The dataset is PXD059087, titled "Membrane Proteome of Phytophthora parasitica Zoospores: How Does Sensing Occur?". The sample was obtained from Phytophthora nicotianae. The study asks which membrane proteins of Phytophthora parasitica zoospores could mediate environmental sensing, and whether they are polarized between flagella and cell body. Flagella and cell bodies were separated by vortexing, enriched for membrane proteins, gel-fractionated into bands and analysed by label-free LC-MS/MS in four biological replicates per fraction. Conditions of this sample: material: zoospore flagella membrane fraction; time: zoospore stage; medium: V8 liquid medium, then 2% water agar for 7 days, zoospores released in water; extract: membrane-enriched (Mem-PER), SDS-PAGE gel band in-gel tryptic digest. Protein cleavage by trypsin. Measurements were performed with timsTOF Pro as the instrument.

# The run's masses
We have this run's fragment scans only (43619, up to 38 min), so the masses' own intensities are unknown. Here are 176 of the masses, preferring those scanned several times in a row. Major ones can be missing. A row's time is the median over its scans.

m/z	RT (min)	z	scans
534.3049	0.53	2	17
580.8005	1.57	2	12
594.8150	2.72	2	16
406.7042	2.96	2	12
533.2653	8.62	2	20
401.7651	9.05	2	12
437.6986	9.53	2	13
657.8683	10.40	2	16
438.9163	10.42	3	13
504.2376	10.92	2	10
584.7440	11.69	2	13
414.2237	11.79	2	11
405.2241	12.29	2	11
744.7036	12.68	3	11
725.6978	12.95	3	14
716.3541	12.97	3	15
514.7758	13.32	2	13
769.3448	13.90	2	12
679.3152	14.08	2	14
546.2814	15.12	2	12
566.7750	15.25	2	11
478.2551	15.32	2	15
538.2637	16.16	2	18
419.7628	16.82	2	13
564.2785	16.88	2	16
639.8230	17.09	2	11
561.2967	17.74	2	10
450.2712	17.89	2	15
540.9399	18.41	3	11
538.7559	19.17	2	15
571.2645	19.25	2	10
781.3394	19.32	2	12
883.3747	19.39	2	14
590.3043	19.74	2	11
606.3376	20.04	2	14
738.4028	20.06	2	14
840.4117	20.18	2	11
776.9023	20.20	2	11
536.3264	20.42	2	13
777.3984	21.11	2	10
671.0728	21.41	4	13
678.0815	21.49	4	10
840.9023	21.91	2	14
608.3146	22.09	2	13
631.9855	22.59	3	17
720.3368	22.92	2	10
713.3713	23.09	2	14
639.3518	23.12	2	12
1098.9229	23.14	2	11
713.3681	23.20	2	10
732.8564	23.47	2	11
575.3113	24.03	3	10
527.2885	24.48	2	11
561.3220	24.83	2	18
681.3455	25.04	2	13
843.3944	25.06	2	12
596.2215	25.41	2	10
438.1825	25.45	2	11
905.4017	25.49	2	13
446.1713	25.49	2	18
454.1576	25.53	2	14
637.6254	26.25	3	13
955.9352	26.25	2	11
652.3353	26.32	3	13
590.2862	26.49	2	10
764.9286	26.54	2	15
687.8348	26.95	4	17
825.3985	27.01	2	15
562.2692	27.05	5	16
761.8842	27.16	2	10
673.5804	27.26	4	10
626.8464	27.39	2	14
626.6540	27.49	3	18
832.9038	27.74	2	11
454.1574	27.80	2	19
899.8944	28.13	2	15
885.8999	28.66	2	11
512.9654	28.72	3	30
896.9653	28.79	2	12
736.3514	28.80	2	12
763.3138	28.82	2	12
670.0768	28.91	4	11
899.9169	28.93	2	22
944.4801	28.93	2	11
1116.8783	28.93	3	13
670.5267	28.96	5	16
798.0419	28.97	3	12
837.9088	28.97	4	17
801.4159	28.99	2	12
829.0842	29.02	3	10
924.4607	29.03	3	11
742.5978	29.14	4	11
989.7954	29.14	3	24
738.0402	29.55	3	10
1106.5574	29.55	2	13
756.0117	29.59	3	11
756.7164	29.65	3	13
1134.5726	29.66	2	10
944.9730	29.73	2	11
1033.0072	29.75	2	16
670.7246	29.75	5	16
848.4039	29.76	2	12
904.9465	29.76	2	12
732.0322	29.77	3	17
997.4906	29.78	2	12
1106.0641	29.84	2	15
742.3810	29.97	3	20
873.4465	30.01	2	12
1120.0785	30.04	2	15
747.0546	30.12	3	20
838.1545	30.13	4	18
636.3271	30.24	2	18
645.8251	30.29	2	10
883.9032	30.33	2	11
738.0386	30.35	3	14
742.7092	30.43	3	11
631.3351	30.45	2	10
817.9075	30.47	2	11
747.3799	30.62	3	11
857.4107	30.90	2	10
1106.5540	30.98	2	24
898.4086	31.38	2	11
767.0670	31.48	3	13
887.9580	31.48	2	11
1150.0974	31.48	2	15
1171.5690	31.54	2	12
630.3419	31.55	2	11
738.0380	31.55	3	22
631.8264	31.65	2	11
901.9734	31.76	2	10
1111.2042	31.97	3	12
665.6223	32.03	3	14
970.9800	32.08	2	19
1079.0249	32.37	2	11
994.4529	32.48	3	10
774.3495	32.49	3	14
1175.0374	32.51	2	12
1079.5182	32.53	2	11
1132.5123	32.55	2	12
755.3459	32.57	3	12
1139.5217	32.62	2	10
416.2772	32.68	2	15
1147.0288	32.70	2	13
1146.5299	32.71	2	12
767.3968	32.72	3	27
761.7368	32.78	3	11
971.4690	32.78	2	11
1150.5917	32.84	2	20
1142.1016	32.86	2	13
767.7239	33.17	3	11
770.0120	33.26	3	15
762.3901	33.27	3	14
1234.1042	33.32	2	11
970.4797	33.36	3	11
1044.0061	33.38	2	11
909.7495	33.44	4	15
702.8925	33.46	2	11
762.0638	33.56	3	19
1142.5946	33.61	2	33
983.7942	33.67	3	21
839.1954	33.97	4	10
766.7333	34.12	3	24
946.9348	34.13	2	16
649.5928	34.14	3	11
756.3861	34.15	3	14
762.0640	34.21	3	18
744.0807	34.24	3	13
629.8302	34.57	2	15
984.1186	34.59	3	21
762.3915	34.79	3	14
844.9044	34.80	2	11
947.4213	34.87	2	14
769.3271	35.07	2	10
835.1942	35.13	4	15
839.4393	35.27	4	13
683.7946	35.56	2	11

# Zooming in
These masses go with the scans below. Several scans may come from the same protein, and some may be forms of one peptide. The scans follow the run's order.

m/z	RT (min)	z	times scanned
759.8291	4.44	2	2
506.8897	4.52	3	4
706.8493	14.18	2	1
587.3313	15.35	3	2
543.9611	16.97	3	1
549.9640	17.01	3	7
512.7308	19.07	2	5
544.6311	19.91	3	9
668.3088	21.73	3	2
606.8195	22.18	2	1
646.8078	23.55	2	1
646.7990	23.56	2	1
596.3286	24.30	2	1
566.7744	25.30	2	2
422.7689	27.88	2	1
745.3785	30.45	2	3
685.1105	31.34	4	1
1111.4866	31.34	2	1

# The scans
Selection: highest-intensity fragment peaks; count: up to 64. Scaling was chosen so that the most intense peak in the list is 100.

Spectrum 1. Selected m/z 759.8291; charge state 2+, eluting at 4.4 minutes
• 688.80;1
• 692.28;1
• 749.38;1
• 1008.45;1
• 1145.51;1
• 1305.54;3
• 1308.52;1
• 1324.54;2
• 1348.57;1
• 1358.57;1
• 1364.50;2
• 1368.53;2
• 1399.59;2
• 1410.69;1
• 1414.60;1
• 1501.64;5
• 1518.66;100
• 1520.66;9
ID: NVC[+57.0215]HGSDSVESAEK
Match probability: 0.90
Protein: Nucleoside diphosphate kinase (AM587_10009963, W2IY18)
Ions assigned: 749.38 -> y7, 1008.45 -> y10, 1145.51 -> y11, 1305.54 -> y12, 1518.66 -> precursor

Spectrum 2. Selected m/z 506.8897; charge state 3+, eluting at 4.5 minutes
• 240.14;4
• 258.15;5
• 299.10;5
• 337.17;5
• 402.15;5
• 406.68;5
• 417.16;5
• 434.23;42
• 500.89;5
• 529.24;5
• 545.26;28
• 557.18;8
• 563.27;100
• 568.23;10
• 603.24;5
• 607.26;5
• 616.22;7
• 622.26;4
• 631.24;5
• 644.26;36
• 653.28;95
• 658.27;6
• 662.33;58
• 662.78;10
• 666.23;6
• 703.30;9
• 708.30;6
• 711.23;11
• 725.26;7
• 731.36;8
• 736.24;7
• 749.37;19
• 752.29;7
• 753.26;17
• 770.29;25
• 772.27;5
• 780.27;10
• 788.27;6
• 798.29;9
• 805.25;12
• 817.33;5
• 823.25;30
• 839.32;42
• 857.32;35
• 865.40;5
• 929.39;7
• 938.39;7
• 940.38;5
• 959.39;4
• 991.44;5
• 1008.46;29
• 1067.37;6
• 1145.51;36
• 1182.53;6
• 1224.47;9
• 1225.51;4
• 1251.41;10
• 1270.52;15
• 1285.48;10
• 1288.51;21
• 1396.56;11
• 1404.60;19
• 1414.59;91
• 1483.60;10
The same neutral mass as scan 1, at another charge and at about the same time. Recurring here: that scan's y7, y10 and y11.
ID: NVC[+57.0215]HGSDSVESAEK
Match probability: 0.99
Protein: Nucleoside diphosphate kinase (AM587_10009963, W2IY18)
Ions assigned: 417.16 -> ESAE internal, 434.23 -> y4, 500.89 -> precursor-H2O+++, 545.26 -> y5-H2O, 563.27 -> y5, 568.23 -> b5, 622.26 -> b12++, 644.26 -> y12-H2O++, 653.28 -> y12++, 662.33 -> y6, 731.36 -> y7-H2O, 749.37 -> y7, 752.29 -> b7-H2O, 753.26 -> b7-NH3, 770.29 -> b7, 839.32 -> b8-H2O, 857.32 -> b8, 938.39 -> b9-H2O, 1008.46 -> y10, 1145.51 -> y11, 1225.51 -> b12-H2O, 1288.51 -> y12-NH3, 1404.60 -> y13

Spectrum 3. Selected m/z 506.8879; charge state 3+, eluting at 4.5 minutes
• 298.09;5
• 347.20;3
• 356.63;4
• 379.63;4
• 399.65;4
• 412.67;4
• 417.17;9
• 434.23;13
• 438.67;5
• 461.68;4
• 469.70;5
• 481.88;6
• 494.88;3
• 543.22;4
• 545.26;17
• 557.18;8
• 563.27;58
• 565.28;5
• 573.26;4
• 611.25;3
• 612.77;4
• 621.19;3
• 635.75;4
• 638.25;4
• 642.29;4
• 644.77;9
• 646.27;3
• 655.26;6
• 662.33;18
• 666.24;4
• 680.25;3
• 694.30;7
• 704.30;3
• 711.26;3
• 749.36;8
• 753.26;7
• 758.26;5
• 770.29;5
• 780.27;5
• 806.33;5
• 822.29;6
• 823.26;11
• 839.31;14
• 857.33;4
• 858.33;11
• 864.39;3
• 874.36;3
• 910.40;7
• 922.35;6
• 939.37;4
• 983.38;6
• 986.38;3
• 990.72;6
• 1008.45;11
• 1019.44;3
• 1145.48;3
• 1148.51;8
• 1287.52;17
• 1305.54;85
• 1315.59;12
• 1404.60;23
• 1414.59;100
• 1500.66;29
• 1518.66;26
Same neutral mass as scan 1, in a different charge state and at about the same time. Shared peaks include that scan's y7, y10 and y12.
ID: NVC[+57.0215]HGSDSVESAEK
Match probability: 0.99
Protein: Nucleoside diphosphate kinase (AM587_10009963, W2IY18)
Ions assigned: 347.20 -> y3, 434.23 -> y4, 469.70 -> b9-H2O++, 543.22 -> b10++, 545.26 -> y5-H2O, 563.27 -> y5, 573.26 -> y11++, 644.77 -> y12-NH3++, 655.26 -> b6, 662.33 -> y6, 694.30 -> y13-NH3++, 749.36 -> y7, 753.26 -> b7-NH3, 770.29 -> b7, 839.31 -> b8-H2O, 857.33 -> b8, 864.39 -> y8, 939.37 -> b9-NH3, 1008.45 -> y10, 1287.52 -> y12-H2O, 1305.54 -> y12, 1404.60 -> y13, 1518.66 -> precursor

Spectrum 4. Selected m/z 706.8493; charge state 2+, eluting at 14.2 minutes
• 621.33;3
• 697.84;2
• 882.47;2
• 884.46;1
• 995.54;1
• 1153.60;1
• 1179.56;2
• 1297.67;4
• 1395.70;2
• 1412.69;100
ID: DGSGTIDKYELSK
Match probability: 0.90
Protein: Calmodulin (AM588_10005789, W2MCN4)
Ions assigned: 621.33 -> y5-H2O, 697.84 -> precursor-H2O++, 882.47 -> y7, 995.54 -> y8, 1153.60 -> y10, 1179.56 -> b11, 1297.67 -> y12, 1412.69 -> precursor

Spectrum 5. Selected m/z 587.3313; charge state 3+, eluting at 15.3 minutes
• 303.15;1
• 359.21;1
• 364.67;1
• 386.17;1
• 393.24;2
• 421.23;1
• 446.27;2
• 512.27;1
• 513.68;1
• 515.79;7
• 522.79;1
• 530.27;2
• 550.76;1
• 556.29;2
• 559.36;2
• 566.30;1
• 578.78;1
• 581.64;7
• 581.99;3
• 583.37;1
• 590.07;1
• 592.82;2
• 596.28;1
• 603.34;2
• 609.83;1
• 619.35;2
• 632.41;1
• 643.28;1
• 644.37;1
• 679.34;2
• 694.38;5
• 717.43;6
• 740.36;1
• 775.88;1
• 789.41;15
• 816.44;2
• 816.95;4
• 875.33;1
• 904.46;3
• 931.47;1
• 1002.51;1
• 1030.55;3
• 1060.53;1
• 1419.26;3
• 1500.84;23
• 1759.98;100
ID: KMLGATKPSESALGTIR
Match probability: 0.90
Protein: Nucleoside diphosphate kinase (AM587_10009963, W2IY18)
Ions assigned: 359.21 -> y7++, 446.27 -> y4, 515.79 -> y10++, 559.36 -> y5, 581.64 -> precursor-NH3+++, 694.38 -> y14++, 717.43 -> y7, 816.44 -> y16++, 1030.55 -> y10, 1500.84 -> y15, 1759.98 -> precursor

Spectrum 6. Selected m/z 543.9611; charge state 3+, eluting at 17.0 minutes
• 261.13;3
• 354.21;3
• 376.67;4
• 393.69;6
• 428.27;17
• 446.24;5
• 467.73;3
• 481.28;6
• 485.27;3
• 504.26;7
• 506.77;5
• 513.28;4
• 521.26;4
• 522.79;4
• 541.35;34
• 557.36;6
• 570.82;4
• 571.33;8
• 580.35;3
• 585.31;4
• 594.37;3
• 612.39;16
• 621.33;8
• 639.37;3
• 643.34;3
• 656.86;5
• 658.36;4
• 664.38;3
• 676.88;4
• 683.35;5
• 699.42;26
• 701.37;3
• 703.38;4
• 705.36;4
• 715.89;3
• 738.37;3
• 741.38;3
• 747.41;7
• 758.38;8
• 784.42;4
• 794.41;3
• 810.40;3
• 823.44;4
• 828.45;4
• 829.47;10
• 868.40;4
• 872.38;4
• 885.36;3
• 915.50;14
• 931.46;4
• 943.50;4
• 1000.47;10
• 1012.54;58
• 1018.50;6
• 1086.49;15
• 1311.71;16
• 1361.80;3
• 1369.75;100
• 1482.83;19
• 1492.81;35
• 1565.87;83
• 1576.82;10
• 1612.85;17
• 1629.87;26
ID: M[+15.9949]LGATKPSESALGT[-18.0106]IR
Match probability: 0.85
Protein: Nucleoside diphosphate kinase (AM587_10009963, W2IY18)
Ions assigned: 261.13 -> b2, 354.21 -> y3-NH3, 428.27 -> y4, 506.77 -> y10++, 541.35 -> y5, 570.82 -> y11++, 594.37 -> y6-H2O, 612.39 -> y6, 656.86 -> y13++, 699.42 -> y7, 784.42 -> b8-H2O, 828.45 -> y8, 915.50 -> y9, 931.46 -> b9, 1000.47 -> b10-H2O, 1012.54 -> y10, 1018.50 -> b10, 1369.75 -> y14, 1482.83 -> y15, 1629.87 -> precursor

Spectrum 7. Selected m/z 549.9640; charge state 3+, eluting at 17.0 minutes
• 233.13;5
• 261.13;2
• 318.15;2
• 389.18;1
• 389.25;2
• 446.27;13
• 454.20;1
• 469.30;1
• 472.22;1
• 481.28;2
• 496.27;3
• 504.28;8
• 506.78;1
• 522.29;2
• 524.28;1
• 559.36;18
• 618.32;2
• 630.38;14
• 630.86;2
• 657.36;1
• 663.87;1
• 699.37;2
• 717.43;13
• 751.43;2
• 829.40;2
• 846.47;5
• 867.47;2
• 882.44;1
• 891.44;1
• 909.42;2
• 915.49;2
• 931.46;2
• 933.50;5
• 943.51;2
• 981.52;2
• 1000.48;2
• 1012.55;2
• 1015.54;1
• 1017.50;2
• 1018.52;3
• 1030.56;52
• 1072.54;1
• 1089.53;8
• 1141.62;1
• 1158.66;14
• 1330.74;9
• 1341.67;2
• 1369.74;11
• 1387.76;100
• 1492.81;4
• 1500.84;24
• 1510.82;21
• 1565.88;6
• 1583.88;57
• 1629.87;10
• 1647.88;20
Relative to scan 6, this peptide measures about 18.01 Da heavier. Recurring here: scan 6's b2 and b9. Moved by the same mass: scan 6's y4 to 446.27, y5 to 559.36, y7 to 717.43, y8 to 846.47, y9 to 933.50.
ID: M[+15.9949]LGATKPSESALGTIR
Match probability: 0.99
Protein: Nucleoside diphosphate kinase (AM587_10009963, W2IY18)
Ions assigned: 233.13 -> a2, 261.13 -> b2, 318.15 -> b3, 389.18 -> b4, 389.25 -> y3, 446.27 -> y4, 472.22 -> b5-H2O, 506.78 -> y10-H2O++, 559.36 -> y5, 618.32 -> b6, 657.36 -> y13-NH3++, 717.43 -> y7, 846.47 -> y8, 867.47 -> b9-CH4SO, 915.49 -> y9-H2O, 931.46 -> b9, 933.50 -> y9, 1000.48 -> b10-H2O, 1012.55 -> y10-H2O, 1030.56 -> y10, 1089.53 -> b11, 1141.62 -> y11-NH3, 1158.66 -> y11, 1330.74 -> y13, 1369.74 -> y14-H2O, 1387.76 -> y14, 1500.84 -> y15, 1647.88 -> precursor

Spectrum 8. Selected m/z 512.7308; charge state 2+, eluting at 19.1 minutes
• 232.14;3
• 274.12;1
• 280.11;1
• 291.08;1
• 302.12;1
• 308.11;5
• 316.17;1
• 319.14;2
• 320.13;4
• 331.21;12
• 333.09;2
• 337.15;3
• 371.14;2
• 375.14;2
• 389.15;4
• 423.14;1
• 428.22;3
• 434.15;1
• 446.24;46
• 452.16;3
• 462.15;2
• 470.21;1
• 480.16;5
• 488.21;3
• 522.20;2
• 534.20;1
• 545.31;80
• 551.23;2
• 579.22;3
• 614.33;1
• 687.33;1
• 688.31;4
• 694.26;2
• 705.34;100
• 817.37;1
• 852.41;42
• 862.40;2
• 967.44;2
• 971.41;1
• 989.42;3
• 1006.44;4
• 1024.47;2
ID: GDFC[+57.0215]VDVGR
Match probability: 0.99
Protein: Nucleoside diphosphate kinase (AM587_10009963, W2IY18)
Ions assigned: 280.11 -> FC[+57.0215]-CO internal, 302.12 -> b3-H2O, 308.11 -> FC[+57.0215] internal, 331.21 -> y3, 375.14 -> C[+57.0215]VD internal, 423.14 -> DFC[+57.0215] internal, 446.24 -> y4, 452.16 -> a4, 462.15 -> b4-H2O, 480.16 -> b4, 522.20 -> DFC[+57.0215]V internal, 545.31 -> y5, 551.23 -> a5, 579.22 -> b5, 687.33 -> y6-H2O, 688.31 -> y6-NH3, 694.26 -> b6, 705.34 -> y6, 852.41 -> y7, 967.44 -> y8

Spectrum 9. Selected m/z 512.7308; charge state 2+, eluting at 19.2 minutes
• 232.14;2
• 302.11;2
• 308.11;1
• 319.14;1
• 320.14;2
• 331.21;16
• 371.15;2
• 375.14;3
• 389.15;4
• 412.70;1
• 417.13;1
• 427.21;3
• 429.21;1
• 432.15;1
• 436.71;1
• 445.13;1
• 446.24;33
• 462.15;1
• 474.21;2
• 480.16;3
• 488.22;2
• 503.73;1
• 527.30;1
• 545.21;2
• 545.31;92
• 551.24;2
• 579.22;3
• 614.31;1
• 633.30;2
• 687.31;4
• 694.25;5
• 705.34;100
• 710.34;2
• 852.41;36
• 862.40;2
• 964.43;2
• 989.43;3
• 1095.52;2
Same precursor as scan 8 and at about the same time. Shared peaks include scan 8's b4, b5, b6, y3, y4, y5, y6 and y7.
ID: GDFC[+57.0215]VDVGR
Match probability: 0.99
Protein: Nucleoside diphosphate kinase (AM587_10009963, W2IY18)
Ions assigned: 302.11 -> b3-H2O, 308.11 -> FC[+57.0215] internal, 331.21 -> y3, 429.21 -> y4-NH3, 446.24 -> y4, 462.15 -> b4-H2O, 480.16 -> b4, 503.73 -> precursor-H2O++, 527.30 -> y5-H2O, 545.31 -> y5, 579.22 -> b5, 694.25 -> b6, 705.34 -> y6, 852.41 -> y7

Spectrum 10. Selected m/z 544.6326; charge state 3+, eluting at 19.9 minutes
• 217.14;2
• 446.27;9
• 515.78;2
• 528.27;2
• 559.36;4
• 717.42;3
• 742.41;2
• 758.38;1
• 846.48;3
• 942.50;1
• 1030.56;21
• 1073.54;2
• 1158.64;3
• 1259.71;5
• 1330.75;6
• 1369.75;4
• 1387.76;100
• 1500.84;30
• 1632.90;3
Relative to scan 7, this peptide measures about 15.99 Da lighter. The peaks in common include scan 7's y5, y7, y8, y10, y11, y13, y14 and y15. Moved by the same mass: scan 7's b11 to 1073.54.
ID: MLGATKPSESALGTIR
Match probability: 0.99
Protein: Nucleoside diphosphate kinase (AM587_10009963, W2IY18)
Ions assigned: 217.14 -> a2, 446.27 -> y4, 515.78 -> y10++, 528.27 -> b11-H2O++, 559.36 -> y5, 717.42 -> y7, 742.41 -> y15-NH3++, 846.48 -> y8, 1030.56 -> y10, 1073.54 -> b11, 1158.64 -> y11, 1259.71 -> y12, 1330.75 -> y13, 1369.75 -> y14-H2O, 1387.76 -> y14, 1500.84 -> y15

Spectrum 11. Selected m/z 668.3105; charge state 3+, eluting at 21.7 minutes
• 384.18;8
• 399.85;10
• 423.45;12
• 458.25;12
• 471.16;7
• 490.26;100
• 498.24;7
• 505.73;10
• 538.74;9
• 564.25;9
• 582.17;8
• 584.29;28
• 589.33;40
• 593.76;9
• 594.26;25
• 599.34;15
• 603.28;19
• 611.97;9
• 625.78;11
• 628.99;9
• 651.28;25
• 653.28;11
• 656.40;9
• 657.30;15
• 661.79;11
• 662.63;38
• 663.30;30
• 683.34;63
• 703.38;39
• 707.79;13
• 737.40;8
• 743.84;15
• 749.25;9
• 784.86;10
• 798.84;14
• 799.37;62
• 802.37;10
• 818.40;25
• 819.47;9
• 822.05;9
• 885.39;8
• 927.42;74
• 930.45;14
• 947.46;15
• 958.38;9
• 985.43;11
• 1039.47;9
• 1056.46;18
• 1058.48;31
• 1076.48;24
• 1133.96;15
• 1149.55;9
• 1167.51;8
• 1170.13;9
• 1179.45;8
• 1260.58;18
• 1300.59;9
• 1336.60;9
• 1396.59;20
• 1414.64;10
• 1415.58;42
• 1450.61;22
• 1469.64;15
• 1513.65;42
ID: VHFAEVDEEEDNVTVDR
Match probability: 0.99
Protein: Tudor domain-containing protein (L915_14027, W2KRH7)
Ions assigned: 490.26 -> y4, 538.74 -> y9++, 584.29 -> b5, 589.33 -> y5, 594.26 -> y10-H2O++, 603.28 -> y10++, 662.63 -> precursor-NH3+++, 683.34 -> b6, 703.38 -> y6, 707.79 -> b12++, 798.84 -> b14-H2O++, 818.40 -> y7, 927.42 -> b8, 947.46 -> y8, 1056.46 -> b9, 1058.48 -> y9-H2O, 1076.48 -> y9, 1167.51 -> b10-H2O, 1396.59 -> b12-H2O, 1513.65 -> b13

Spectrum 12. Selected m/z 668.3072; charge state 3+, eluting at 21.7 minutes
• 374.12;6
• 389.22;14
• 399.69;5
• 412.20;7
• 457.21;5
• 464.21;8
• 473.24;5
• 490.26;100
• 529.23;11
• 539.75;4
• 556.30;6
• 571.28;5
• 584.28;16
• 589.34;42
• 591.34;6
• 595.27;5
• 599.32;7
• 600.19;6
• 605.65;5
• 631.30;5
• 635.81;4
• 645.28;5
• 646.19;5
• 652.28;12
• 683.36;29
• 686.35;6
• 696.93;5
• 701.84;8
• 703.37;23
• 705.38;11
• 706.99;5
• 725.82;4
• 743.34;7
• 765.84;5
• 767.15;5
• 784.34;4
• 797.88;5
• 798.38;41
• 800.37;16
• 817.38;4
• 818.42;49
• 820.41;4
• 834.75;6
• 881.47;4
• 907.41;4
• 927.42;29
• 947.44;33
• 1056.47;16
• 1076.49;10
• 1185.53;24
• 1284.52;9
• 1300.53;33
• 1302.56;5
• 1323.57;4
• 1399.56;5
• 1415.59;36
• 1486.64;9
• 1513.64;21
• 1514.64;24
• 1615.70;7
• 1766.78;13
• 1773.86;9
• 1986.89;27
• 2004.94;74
Same precursor as scan 11 and at about the same time. Recurring here: that scan's b9, b13, y4, y5, y6, y7, y8 and y9.
ID: VHFAEVDEEEDNVTVDR
Match probability: 0.99
Protein: Tudor domain-containing protein (L915_14027, W2KRH7)
Ions assigned: 389.22 -> y3, 399.69 -> b7++, 464.21 -> b8++, 473.24 -> y4-NH3, 490.26 -> y4, 584.28 -> b5, 589.34 -> y5, 652.28 -> y11-NH3++, 683.36 -> b6, 686.35 -> y6-NH3, 703.37 -> y6, 765.84 -> y13-H2O++, 798.38 -> b7, 818.42 -> y7, 927.42 -> b8, 947.44 -> y8, 1056.47 -> b9, 1076.49 -> y9, 1185.53 -> b10, 1300.53 -> b11, 1302.56 -> y11-H2O, 1513.64 -> b13, 1514.64 -> b13 M+1, 1766.78 -> y15

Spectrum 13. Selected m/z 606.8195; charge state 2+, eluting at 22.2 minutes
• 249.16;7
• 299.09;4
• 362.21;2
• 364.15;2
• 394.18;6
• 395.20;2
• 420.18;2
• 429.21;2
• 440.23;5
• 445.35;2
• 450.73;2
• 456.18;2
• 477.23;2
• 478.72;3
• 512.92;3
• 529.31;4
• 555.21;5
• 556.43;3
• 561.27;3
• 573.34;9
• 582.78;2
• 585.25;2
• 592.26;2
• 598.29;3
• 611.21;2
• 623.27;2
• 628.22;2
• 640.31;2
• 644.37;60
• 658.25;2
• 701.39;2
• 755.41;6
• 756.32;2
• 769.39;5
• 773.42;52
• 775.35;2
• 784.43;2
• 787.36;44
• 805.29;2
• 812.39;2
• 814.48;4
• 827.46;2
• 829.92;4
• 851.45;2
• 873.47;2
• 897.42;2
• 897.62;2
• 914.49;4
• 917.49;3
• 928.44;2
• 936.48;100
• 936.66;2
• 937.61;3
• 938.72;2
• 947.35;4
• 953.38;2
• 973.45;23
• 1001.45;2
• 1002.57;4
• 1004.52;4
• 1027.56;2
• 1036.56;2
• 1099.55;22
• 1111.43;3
ID: LYYEAEVVAR
Match probability: 0.99
Protein: Tudor domain-containing protein (L915_14027, W2KRH7)
Ions assigned: 249.16 -> a2, 364.15 -> YEA internal, 456.18 -> YYE internal, 573.34 -> y5, 640.31 -> b5, 644.37 -> y6, 755.41 -> y7-H2O, 773.42 -> y7, 936.48 -> y8, 1099.55 -> y9

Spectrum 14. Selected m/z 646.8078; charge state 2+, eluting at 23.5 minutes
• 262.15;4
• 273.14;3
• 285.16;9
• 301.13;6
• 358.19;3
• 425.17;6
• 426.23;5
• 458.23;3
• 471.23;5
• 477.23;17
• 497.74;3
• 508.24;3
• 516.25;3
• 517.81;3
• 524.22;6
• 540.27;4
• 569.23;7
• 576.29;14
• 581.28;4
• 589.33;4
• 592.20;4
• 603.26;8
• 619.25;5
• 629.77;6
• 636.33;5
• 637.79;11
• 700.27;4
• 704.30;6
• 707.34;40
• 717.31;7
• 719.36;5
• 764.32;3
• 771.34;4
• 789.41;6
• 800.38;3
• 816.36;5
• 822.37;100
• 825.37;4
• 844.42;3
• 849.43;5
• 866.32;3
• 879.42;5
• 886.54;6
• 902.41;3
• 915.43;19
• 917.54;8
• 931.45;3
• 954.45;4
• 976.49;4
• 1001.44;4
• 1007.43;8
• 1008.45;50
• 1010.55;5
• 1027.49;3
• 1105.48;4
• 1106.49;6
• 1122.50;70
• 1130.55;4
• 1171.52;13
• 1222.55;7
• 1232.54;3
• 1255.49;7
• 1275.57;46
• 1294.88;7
ID: AVNWDMVSQDK
Match probability: 0.99
Protein: Fimbrin (AM587_10011915, A0A0W8E0I7)
Ions assigned: 273.14 -> NW-CO internal, 285.16 -> b3, 301.13 -> NW internal, 471.23 -> b4, 477.23 -> y4, 569.23 -> b5-NH3, 576.29 -> y5, 637.79 -> precursor-H2O++, 700.27 -> b6-NH3, 707.34 -> y6, 717.31 -> b6, 816.36 -> b7, 822.37 -> y7, 1008.45 -> y8, 1105.48 -> y9-NH3, 1122.50 -> y9

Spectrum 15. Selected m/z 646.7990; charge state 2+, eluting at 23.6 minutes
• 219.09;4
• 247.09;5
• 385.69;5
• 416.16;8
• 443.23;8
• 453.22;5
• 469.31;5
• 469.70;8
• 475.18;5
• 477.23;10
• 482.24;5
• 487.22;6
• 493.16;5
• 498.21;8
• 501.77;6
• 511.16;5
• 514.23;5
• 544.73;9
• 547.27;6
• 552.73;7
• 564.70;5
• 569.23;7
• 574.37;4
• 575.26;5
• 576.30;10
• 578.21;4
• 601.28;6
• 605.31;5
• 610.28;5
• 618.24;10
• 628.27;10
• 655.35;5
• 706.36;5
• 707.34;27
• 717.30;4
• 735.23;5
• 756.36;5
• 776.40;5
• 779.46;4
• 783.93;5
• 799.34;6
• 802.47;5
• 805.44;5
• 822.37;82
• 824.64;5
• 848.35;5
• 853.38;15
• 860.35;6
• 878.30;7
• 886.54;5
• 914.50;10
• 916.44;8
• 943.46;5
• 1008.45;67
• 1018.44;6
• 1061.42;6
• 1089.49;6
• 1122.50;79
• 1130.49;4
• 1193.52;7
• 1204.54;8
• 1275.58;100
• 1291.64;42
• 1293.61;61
The same precursor as scan 14 and at about the same time. Shared peaks include that scan's b6, y4, y5, y6, y7, y8 and y9.
ID: AVNWDMVSQDK
Match probability: 0.99
Protein: Fimbrin (AM587_10011915, A0A0W8E0I7)
Ions assigned: 453.22 -> b4-H2O, 477.23 -> y4, 552.73 -> y9-H2O++, 569.23 -> b5-NH3, 576.30 -> y5, 707.34 -> y6, 717.30 -> b6, 799.34 -> b7-NH3, 822.37 -> y7, 1008.45 -> y8, 1122.50 -> y9, 1204.54 -> y10-NH3

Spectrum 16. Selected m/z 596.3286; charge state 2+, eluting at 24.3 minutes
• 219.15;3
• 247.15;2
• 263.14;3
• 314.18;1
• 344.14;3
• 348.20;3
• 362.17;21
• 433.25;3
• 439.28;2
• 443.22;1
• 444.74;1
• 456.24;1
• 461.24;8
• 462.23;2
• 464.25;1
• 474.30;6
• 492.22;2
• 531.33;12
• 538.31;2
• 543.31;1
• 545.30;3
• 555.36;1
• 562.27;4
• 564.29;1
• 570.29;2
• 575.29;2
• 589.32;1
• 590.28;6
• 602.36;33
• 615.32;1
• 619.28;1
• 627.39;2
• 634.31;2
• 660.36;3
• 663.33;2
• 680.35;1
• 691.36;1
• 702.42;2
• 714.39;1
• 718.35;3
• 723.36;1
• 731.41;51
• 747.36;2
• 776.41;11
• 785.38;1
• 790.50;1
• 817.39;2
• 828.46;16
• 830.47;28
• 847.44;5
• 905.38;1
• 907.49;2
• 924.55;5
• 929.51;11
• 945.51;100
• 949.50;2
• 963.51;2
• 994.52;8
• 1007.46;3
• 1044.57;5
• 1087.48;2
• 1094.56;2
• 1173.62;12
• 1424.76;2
ID: FVDVEAGVVTR
Match probability: 0.99
Protein: Ras-related protein YPTC6 (AM587_10016485, A0A0W8B537)
Ions assigned: 247.15 -> b2, 344.14 -> DVE internal, 362.17 -> b3, 433.25 -> a4, 443.22 -> VDVE internal, 461.24 -> b4, 464.25 -> y9-H2O++, 474.30 -> y4, 531.33 -> y5, 590.28 -> b5, 602.36 -> y6, 718.35 -> b7, 731.41 -> y7, 817.39 -> b8, 830.47 -> y8, 945.51 -> y9, 1044.57 -> y10

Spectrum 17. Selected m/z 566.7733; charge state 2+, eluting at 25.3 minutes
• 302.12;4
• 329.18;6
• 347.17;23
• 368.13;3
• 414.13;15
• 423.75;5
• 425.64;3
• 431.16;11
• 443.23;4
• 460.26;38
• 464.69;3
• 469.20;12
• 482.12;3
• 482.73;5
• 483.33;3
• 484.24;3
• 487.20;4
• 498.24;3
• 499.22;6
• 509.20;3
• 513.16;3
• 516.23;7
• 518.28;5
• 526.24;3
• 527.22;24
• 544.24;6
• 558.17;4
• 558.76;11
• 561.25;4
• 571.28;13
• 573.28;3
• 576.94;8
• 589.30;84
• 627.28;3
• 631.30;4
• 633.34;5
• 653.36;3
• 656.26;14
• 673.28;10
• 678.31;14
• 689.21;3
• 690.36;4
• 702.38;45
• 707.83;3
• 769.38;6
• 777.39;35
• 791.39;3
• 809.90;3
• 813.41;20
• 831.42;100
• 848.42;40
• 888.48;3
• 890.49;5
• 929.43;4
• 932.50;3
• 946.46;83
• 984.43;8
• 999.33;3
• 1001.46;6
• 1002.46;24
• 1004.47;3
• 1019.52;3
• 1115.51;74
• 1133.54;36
ID: WDEIEIGDR
Match probability: 0.99
Protein: Tudor domain-containing protein (L915_14027, W2KRH7)
Ions assigned: 347.17 -> y3, 431.16 -> b3, 443.23 -> y4-NH3, 460.26 -> y4, 487.20 -> DEIE internal, 526.24 -> b4-H2O, 544.24 -> b4, 571.28 -> y5-H2O, 589.30 -> y5, 673.28 -> b5, 702.38 -> y6, 813.41 -> y7-H2O, 831.42 -> y7, 929.43 -> y8-NH3, 946.46 -> y8

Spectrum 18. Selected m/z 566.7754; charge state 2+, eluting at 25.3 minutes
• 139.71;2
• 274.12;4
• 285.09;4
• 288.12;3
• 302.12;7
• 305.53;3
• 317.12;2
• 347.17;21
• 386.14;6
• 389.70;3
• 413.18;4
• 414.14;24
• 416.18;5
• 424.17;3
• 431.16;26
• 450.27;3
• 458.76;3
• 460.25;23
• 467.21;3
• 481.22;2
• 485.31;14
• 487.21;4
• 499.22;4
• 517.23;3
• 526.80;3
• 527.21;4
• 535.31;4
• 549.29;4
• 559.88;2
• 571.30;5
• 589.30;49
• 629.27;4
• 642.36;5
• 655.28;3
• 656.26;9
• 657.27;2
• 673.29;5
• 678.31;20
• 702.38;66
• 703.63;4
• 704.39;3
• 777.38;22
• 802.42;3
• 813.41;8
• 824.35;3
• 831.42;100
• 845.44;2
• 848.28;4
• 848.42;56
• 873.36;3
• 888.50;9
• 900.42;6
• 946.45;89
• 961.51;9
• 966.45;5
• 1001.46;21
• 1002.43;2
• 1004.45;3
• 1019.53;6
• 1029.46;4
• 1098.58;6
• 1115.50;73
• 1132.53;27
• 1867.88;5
Same precursor as scan 17 and at about the same time. Shared peaks include scan 17's b3, b5, y3, y4, y5, y6, y7 and y8.
ID: WDEIEIGDR
Match probability: 0.90
Protein: Tudor domain-containing protein (L915_14027, W2KRH7)
Ions assigned: 274.12 -> a2, 347.17 -> y3, 431.16 -> b3, 460.25 -> y4, 589.30 -> y5, 655.28 -> b5-H2O, 673.29 -> b5, 702.38 -> y6, 813.41 -> y7-H2O, 831.42 -> y7, 946.45 -> y8, 1132.53 -> precursor

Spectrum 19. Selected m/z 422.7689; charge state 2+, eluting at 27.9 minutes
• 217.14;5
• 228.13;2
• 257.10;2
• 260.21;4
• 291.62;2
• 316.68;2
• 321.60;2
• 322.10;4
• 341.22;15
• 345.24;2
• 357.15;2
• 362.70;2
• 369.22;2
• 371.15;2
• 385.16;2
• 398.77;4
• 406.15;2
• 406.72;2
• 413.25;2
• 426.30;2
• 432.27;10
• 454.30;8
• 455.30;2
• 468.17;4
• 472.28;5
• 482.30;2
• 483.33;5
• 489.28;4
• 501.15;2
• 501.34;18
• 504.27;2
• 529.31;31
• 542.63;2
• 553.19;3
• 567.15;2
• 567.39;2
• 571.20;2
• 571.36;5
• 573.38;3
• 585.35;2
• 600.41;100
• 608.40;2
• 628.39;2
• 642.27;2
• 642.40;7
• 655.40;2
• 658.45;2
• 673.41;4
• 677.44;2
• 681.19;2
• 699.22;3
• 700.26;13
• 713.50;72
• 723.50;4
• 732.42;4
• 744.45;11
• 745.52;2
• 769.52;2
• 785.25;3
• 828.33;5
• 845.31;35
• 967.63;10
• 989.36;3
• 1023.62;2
ID: MLVQLIK
Match probability: 0.40
Protein: Calmodulin (AM588_10005789, W2MCN4), if the peptide is right
Ions assigned: 217.14 -> a2, 228.13 -> VQ internal, 454.30 -> LVQL internal, 483.33 -> y4-H2O, 501.34 -> y4, 585.35 -> b5, 600.41 -> y5, 713.50 -> y6

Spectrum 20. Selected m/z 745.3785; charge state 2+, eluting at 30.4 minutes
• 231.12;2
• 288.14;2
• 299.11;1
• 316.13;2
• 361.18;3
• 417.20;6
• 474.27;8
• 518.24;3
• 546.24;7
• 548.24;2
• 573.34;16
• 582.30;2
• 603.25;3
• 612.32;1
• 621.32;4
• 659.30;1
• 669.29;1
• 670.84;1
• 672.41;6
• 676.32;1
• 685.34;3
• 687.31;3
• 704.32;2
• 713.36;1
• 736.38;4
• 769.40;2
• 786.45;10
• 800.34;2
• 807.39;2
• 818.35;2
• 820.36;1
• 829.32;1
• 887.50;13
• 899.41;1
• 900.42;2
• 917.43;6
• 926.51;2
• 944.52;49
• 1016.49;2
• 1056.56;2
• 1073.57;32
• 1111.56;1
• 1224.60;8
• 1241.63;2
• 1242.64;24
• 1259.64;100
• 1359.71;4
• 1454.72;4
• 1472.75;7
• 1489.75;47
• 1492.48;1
ID: MVWEGTNVVLEGR
Match probability: 0.99
Protein: Nucleoside diphosphate kinase (AM587_10009963, W2IY18)
Ions assigned: 231.12 -> b2, 288.14 -> WE-CO internal, 316.13 -> WE internal, 361.18 -> y3, 417.20 -> b3, 474.27 -> y4, 518.24 -> a4, 546.24 -> b4, 573.34 -> y5, 621.32 -> y11-H2O++, 670.84 -> y12-H2O++, 672.41 -> y6, 704.32 -> b6, 736.38 -> precursor-H2O++, 786.45 -> y7, 800.34 -> b7-H2O, 818.35 -> b7, 887.50 -> y8, 899.41 -> b8-H2O, 917.43 -> b8, 926.51 -> y9-H2O, 944.52 -> y9, 1016.49 -> b9, 1073.57 -> y10, 1111.56 -> b10-H2O, 1241.63 -> y11-H2O, 1259.64 -> y11, 1489.75 -> precursor

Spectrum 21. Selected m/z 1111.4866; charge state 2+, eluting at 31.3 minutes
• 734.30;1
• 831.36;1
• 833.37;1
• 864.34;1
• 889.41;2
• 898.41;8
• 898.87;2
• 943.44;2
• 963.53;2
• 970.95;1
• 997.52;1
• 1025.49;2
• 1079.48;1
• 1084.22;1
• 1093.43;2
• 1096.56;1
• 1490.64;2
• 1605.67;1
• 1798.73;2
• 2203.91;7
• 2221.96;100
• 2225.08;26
ID: M[+15.9949]LDELDTDGSGEIEYDEFK
Match probability: 0.60
Protein: Calmodulin (AM588_10005789, W2MCN4), if the peptide is right
Ions assigned: 943.44 -> y7, 1079.48 -> precursor-CH4SO++, 1093.43 -> b10

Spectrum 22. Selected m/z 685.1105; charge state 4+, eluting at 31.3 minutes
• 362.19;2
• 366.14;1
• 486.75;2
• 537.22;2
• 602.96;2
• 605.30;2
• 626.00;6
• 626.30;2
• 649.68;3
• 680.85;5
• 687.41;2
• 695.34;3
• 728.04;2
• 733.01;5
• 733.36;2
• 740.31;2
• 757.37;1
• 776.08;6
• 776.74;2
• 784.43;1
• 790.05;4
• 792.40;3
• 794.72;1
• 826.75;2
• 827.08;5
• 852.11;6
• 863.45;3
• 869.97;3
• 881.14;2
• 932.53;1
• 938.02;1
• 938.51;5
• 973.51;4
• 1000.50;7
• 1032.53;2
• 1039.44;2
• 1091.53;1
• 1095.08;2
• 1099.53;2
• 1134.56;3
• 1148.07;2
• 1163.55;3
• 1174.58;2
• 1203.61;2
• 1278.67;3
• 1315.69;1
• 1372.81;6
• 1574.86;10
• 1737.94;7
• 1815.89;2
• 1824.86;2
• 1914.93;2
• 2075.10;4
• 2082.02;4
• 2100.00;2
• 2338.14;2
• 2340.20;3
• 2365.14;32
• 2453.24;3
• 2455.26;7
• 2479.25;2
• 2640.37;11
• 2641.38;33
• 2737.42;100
ID: PSVEHLEAHYSDLNGRPFFPALIK
Match probability: 0.90
Protein: Nucleoside diphosphate kinase (AM587_10009963, W2IY18)
Ions assigned: 680.85 -> precursor-NH3++++, 733.01 -> b19+++, 792.40 -> b7, 826.75 -> b22+++, 827.08 -> b22+++ M+1, 938.02 -> y16++, 973.51 -> y17++, 1000.50 -> b9, 1163.55 -> b10, 1174.58 -> b21-NH3++, 1372.81 -> y12, 1574.86 -> y14, 1737.94 -> y15, 2075.10 -> y18, 2365.14 -> b21, 2640.37 -> y23, 2641.38 -> y23 M+1, 2737.42 -> precursor

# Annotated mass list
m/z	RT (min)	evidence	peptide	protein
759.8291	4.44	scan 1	NVC[+57.0215]HGSDSVESAEK	Nucleoside diphosphate kinase (W2IY18)
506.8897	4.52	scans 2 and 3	NVC[+57.0215]HGSDSVESAEK	Nucleoside diphosphate kinase (W2IY18)
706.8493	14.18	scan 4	DGSGTIDKYELSK	Calmodulin (W2MCN4)
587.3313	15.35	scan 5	KMLGATKPSESALGTIR	Nucleoside diphosphate kinase (W2IY18)
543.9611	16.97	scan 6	M[+15.9949]LGATKPSESALGT[-18.0106]IR	Nucleoside diphosphate kinase (W2IY18)
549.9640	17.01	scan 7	M[+15.9949]LGATKPSESALGTIR	Nucleoside diphosphate kinase (W2IY18)
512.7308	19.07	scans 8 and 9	GDFC[+57.0215]VDVGR	Nucleoside diphosphate kinase (W2IY18)
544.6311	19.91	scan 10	MLGATKPSESALGTIR	Nucleoside diphosphate kinase (W2IY18)
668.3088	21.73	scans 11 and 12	VHFAEVDEEEDNVTVDR	Tudor domain-containing protein (W2KRH7)
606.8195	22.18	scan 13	LYYEAEVVAR	Tudor domain-containing protein (W2KRH7)
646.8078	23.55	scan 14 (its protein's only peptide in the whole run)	AVNWDMVSQDK	Fimbrin (A0A0W8E0I7) (rests on one peptide)
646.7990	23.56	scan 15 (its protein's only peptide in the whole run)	AVNWDMVSQDK	Fimbrin (A0A0W8E0I7) (rests on one peptide)
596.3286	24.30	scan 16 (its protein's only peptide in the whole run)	FVDVEAGVVTR	Ras-related protein YPTC6 (A0A0W8B537) (rests on one peptide)
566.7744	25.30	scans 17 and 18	WDEIEIGDR	Tudor domain-containing protein (W2KRH7)
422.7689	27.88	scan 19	MLVQLIK (only a guess)	Calmodulin (W2MCN4), if the peptide is right
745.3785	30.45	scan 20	MVWEGTNVVLEGR	Nucleoside diphosphate kinase (W2IY18)
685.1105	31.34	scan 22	PSVEHLEAHYSDLNGRPFFPALIK	Nucleoside diphosphate kinase (W2IY18)
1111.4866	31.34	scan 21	M[+15.9949]LDELDTDGSGEIEYDEFK (uncertain)	Calmodulin (W2MCN4), if the peptide is right

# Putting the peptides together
- Scans 1, 2, 3, 5, 6, 7, 8, 9, 10, 20 and 22: 6 peptides of Nucleoside diphosphate kinase (AM587_10009963, W2IY18). These scans cover residues 42-65 and 75-127 of its 151 residues.
- Scans 11, 12, 13, 17 and 18: 3 peptides of Tudor domain-containing protein (L915_14027, W2KRH7). These scans cover residues 66-74, 84-93 and 101-117 of its 140 residues.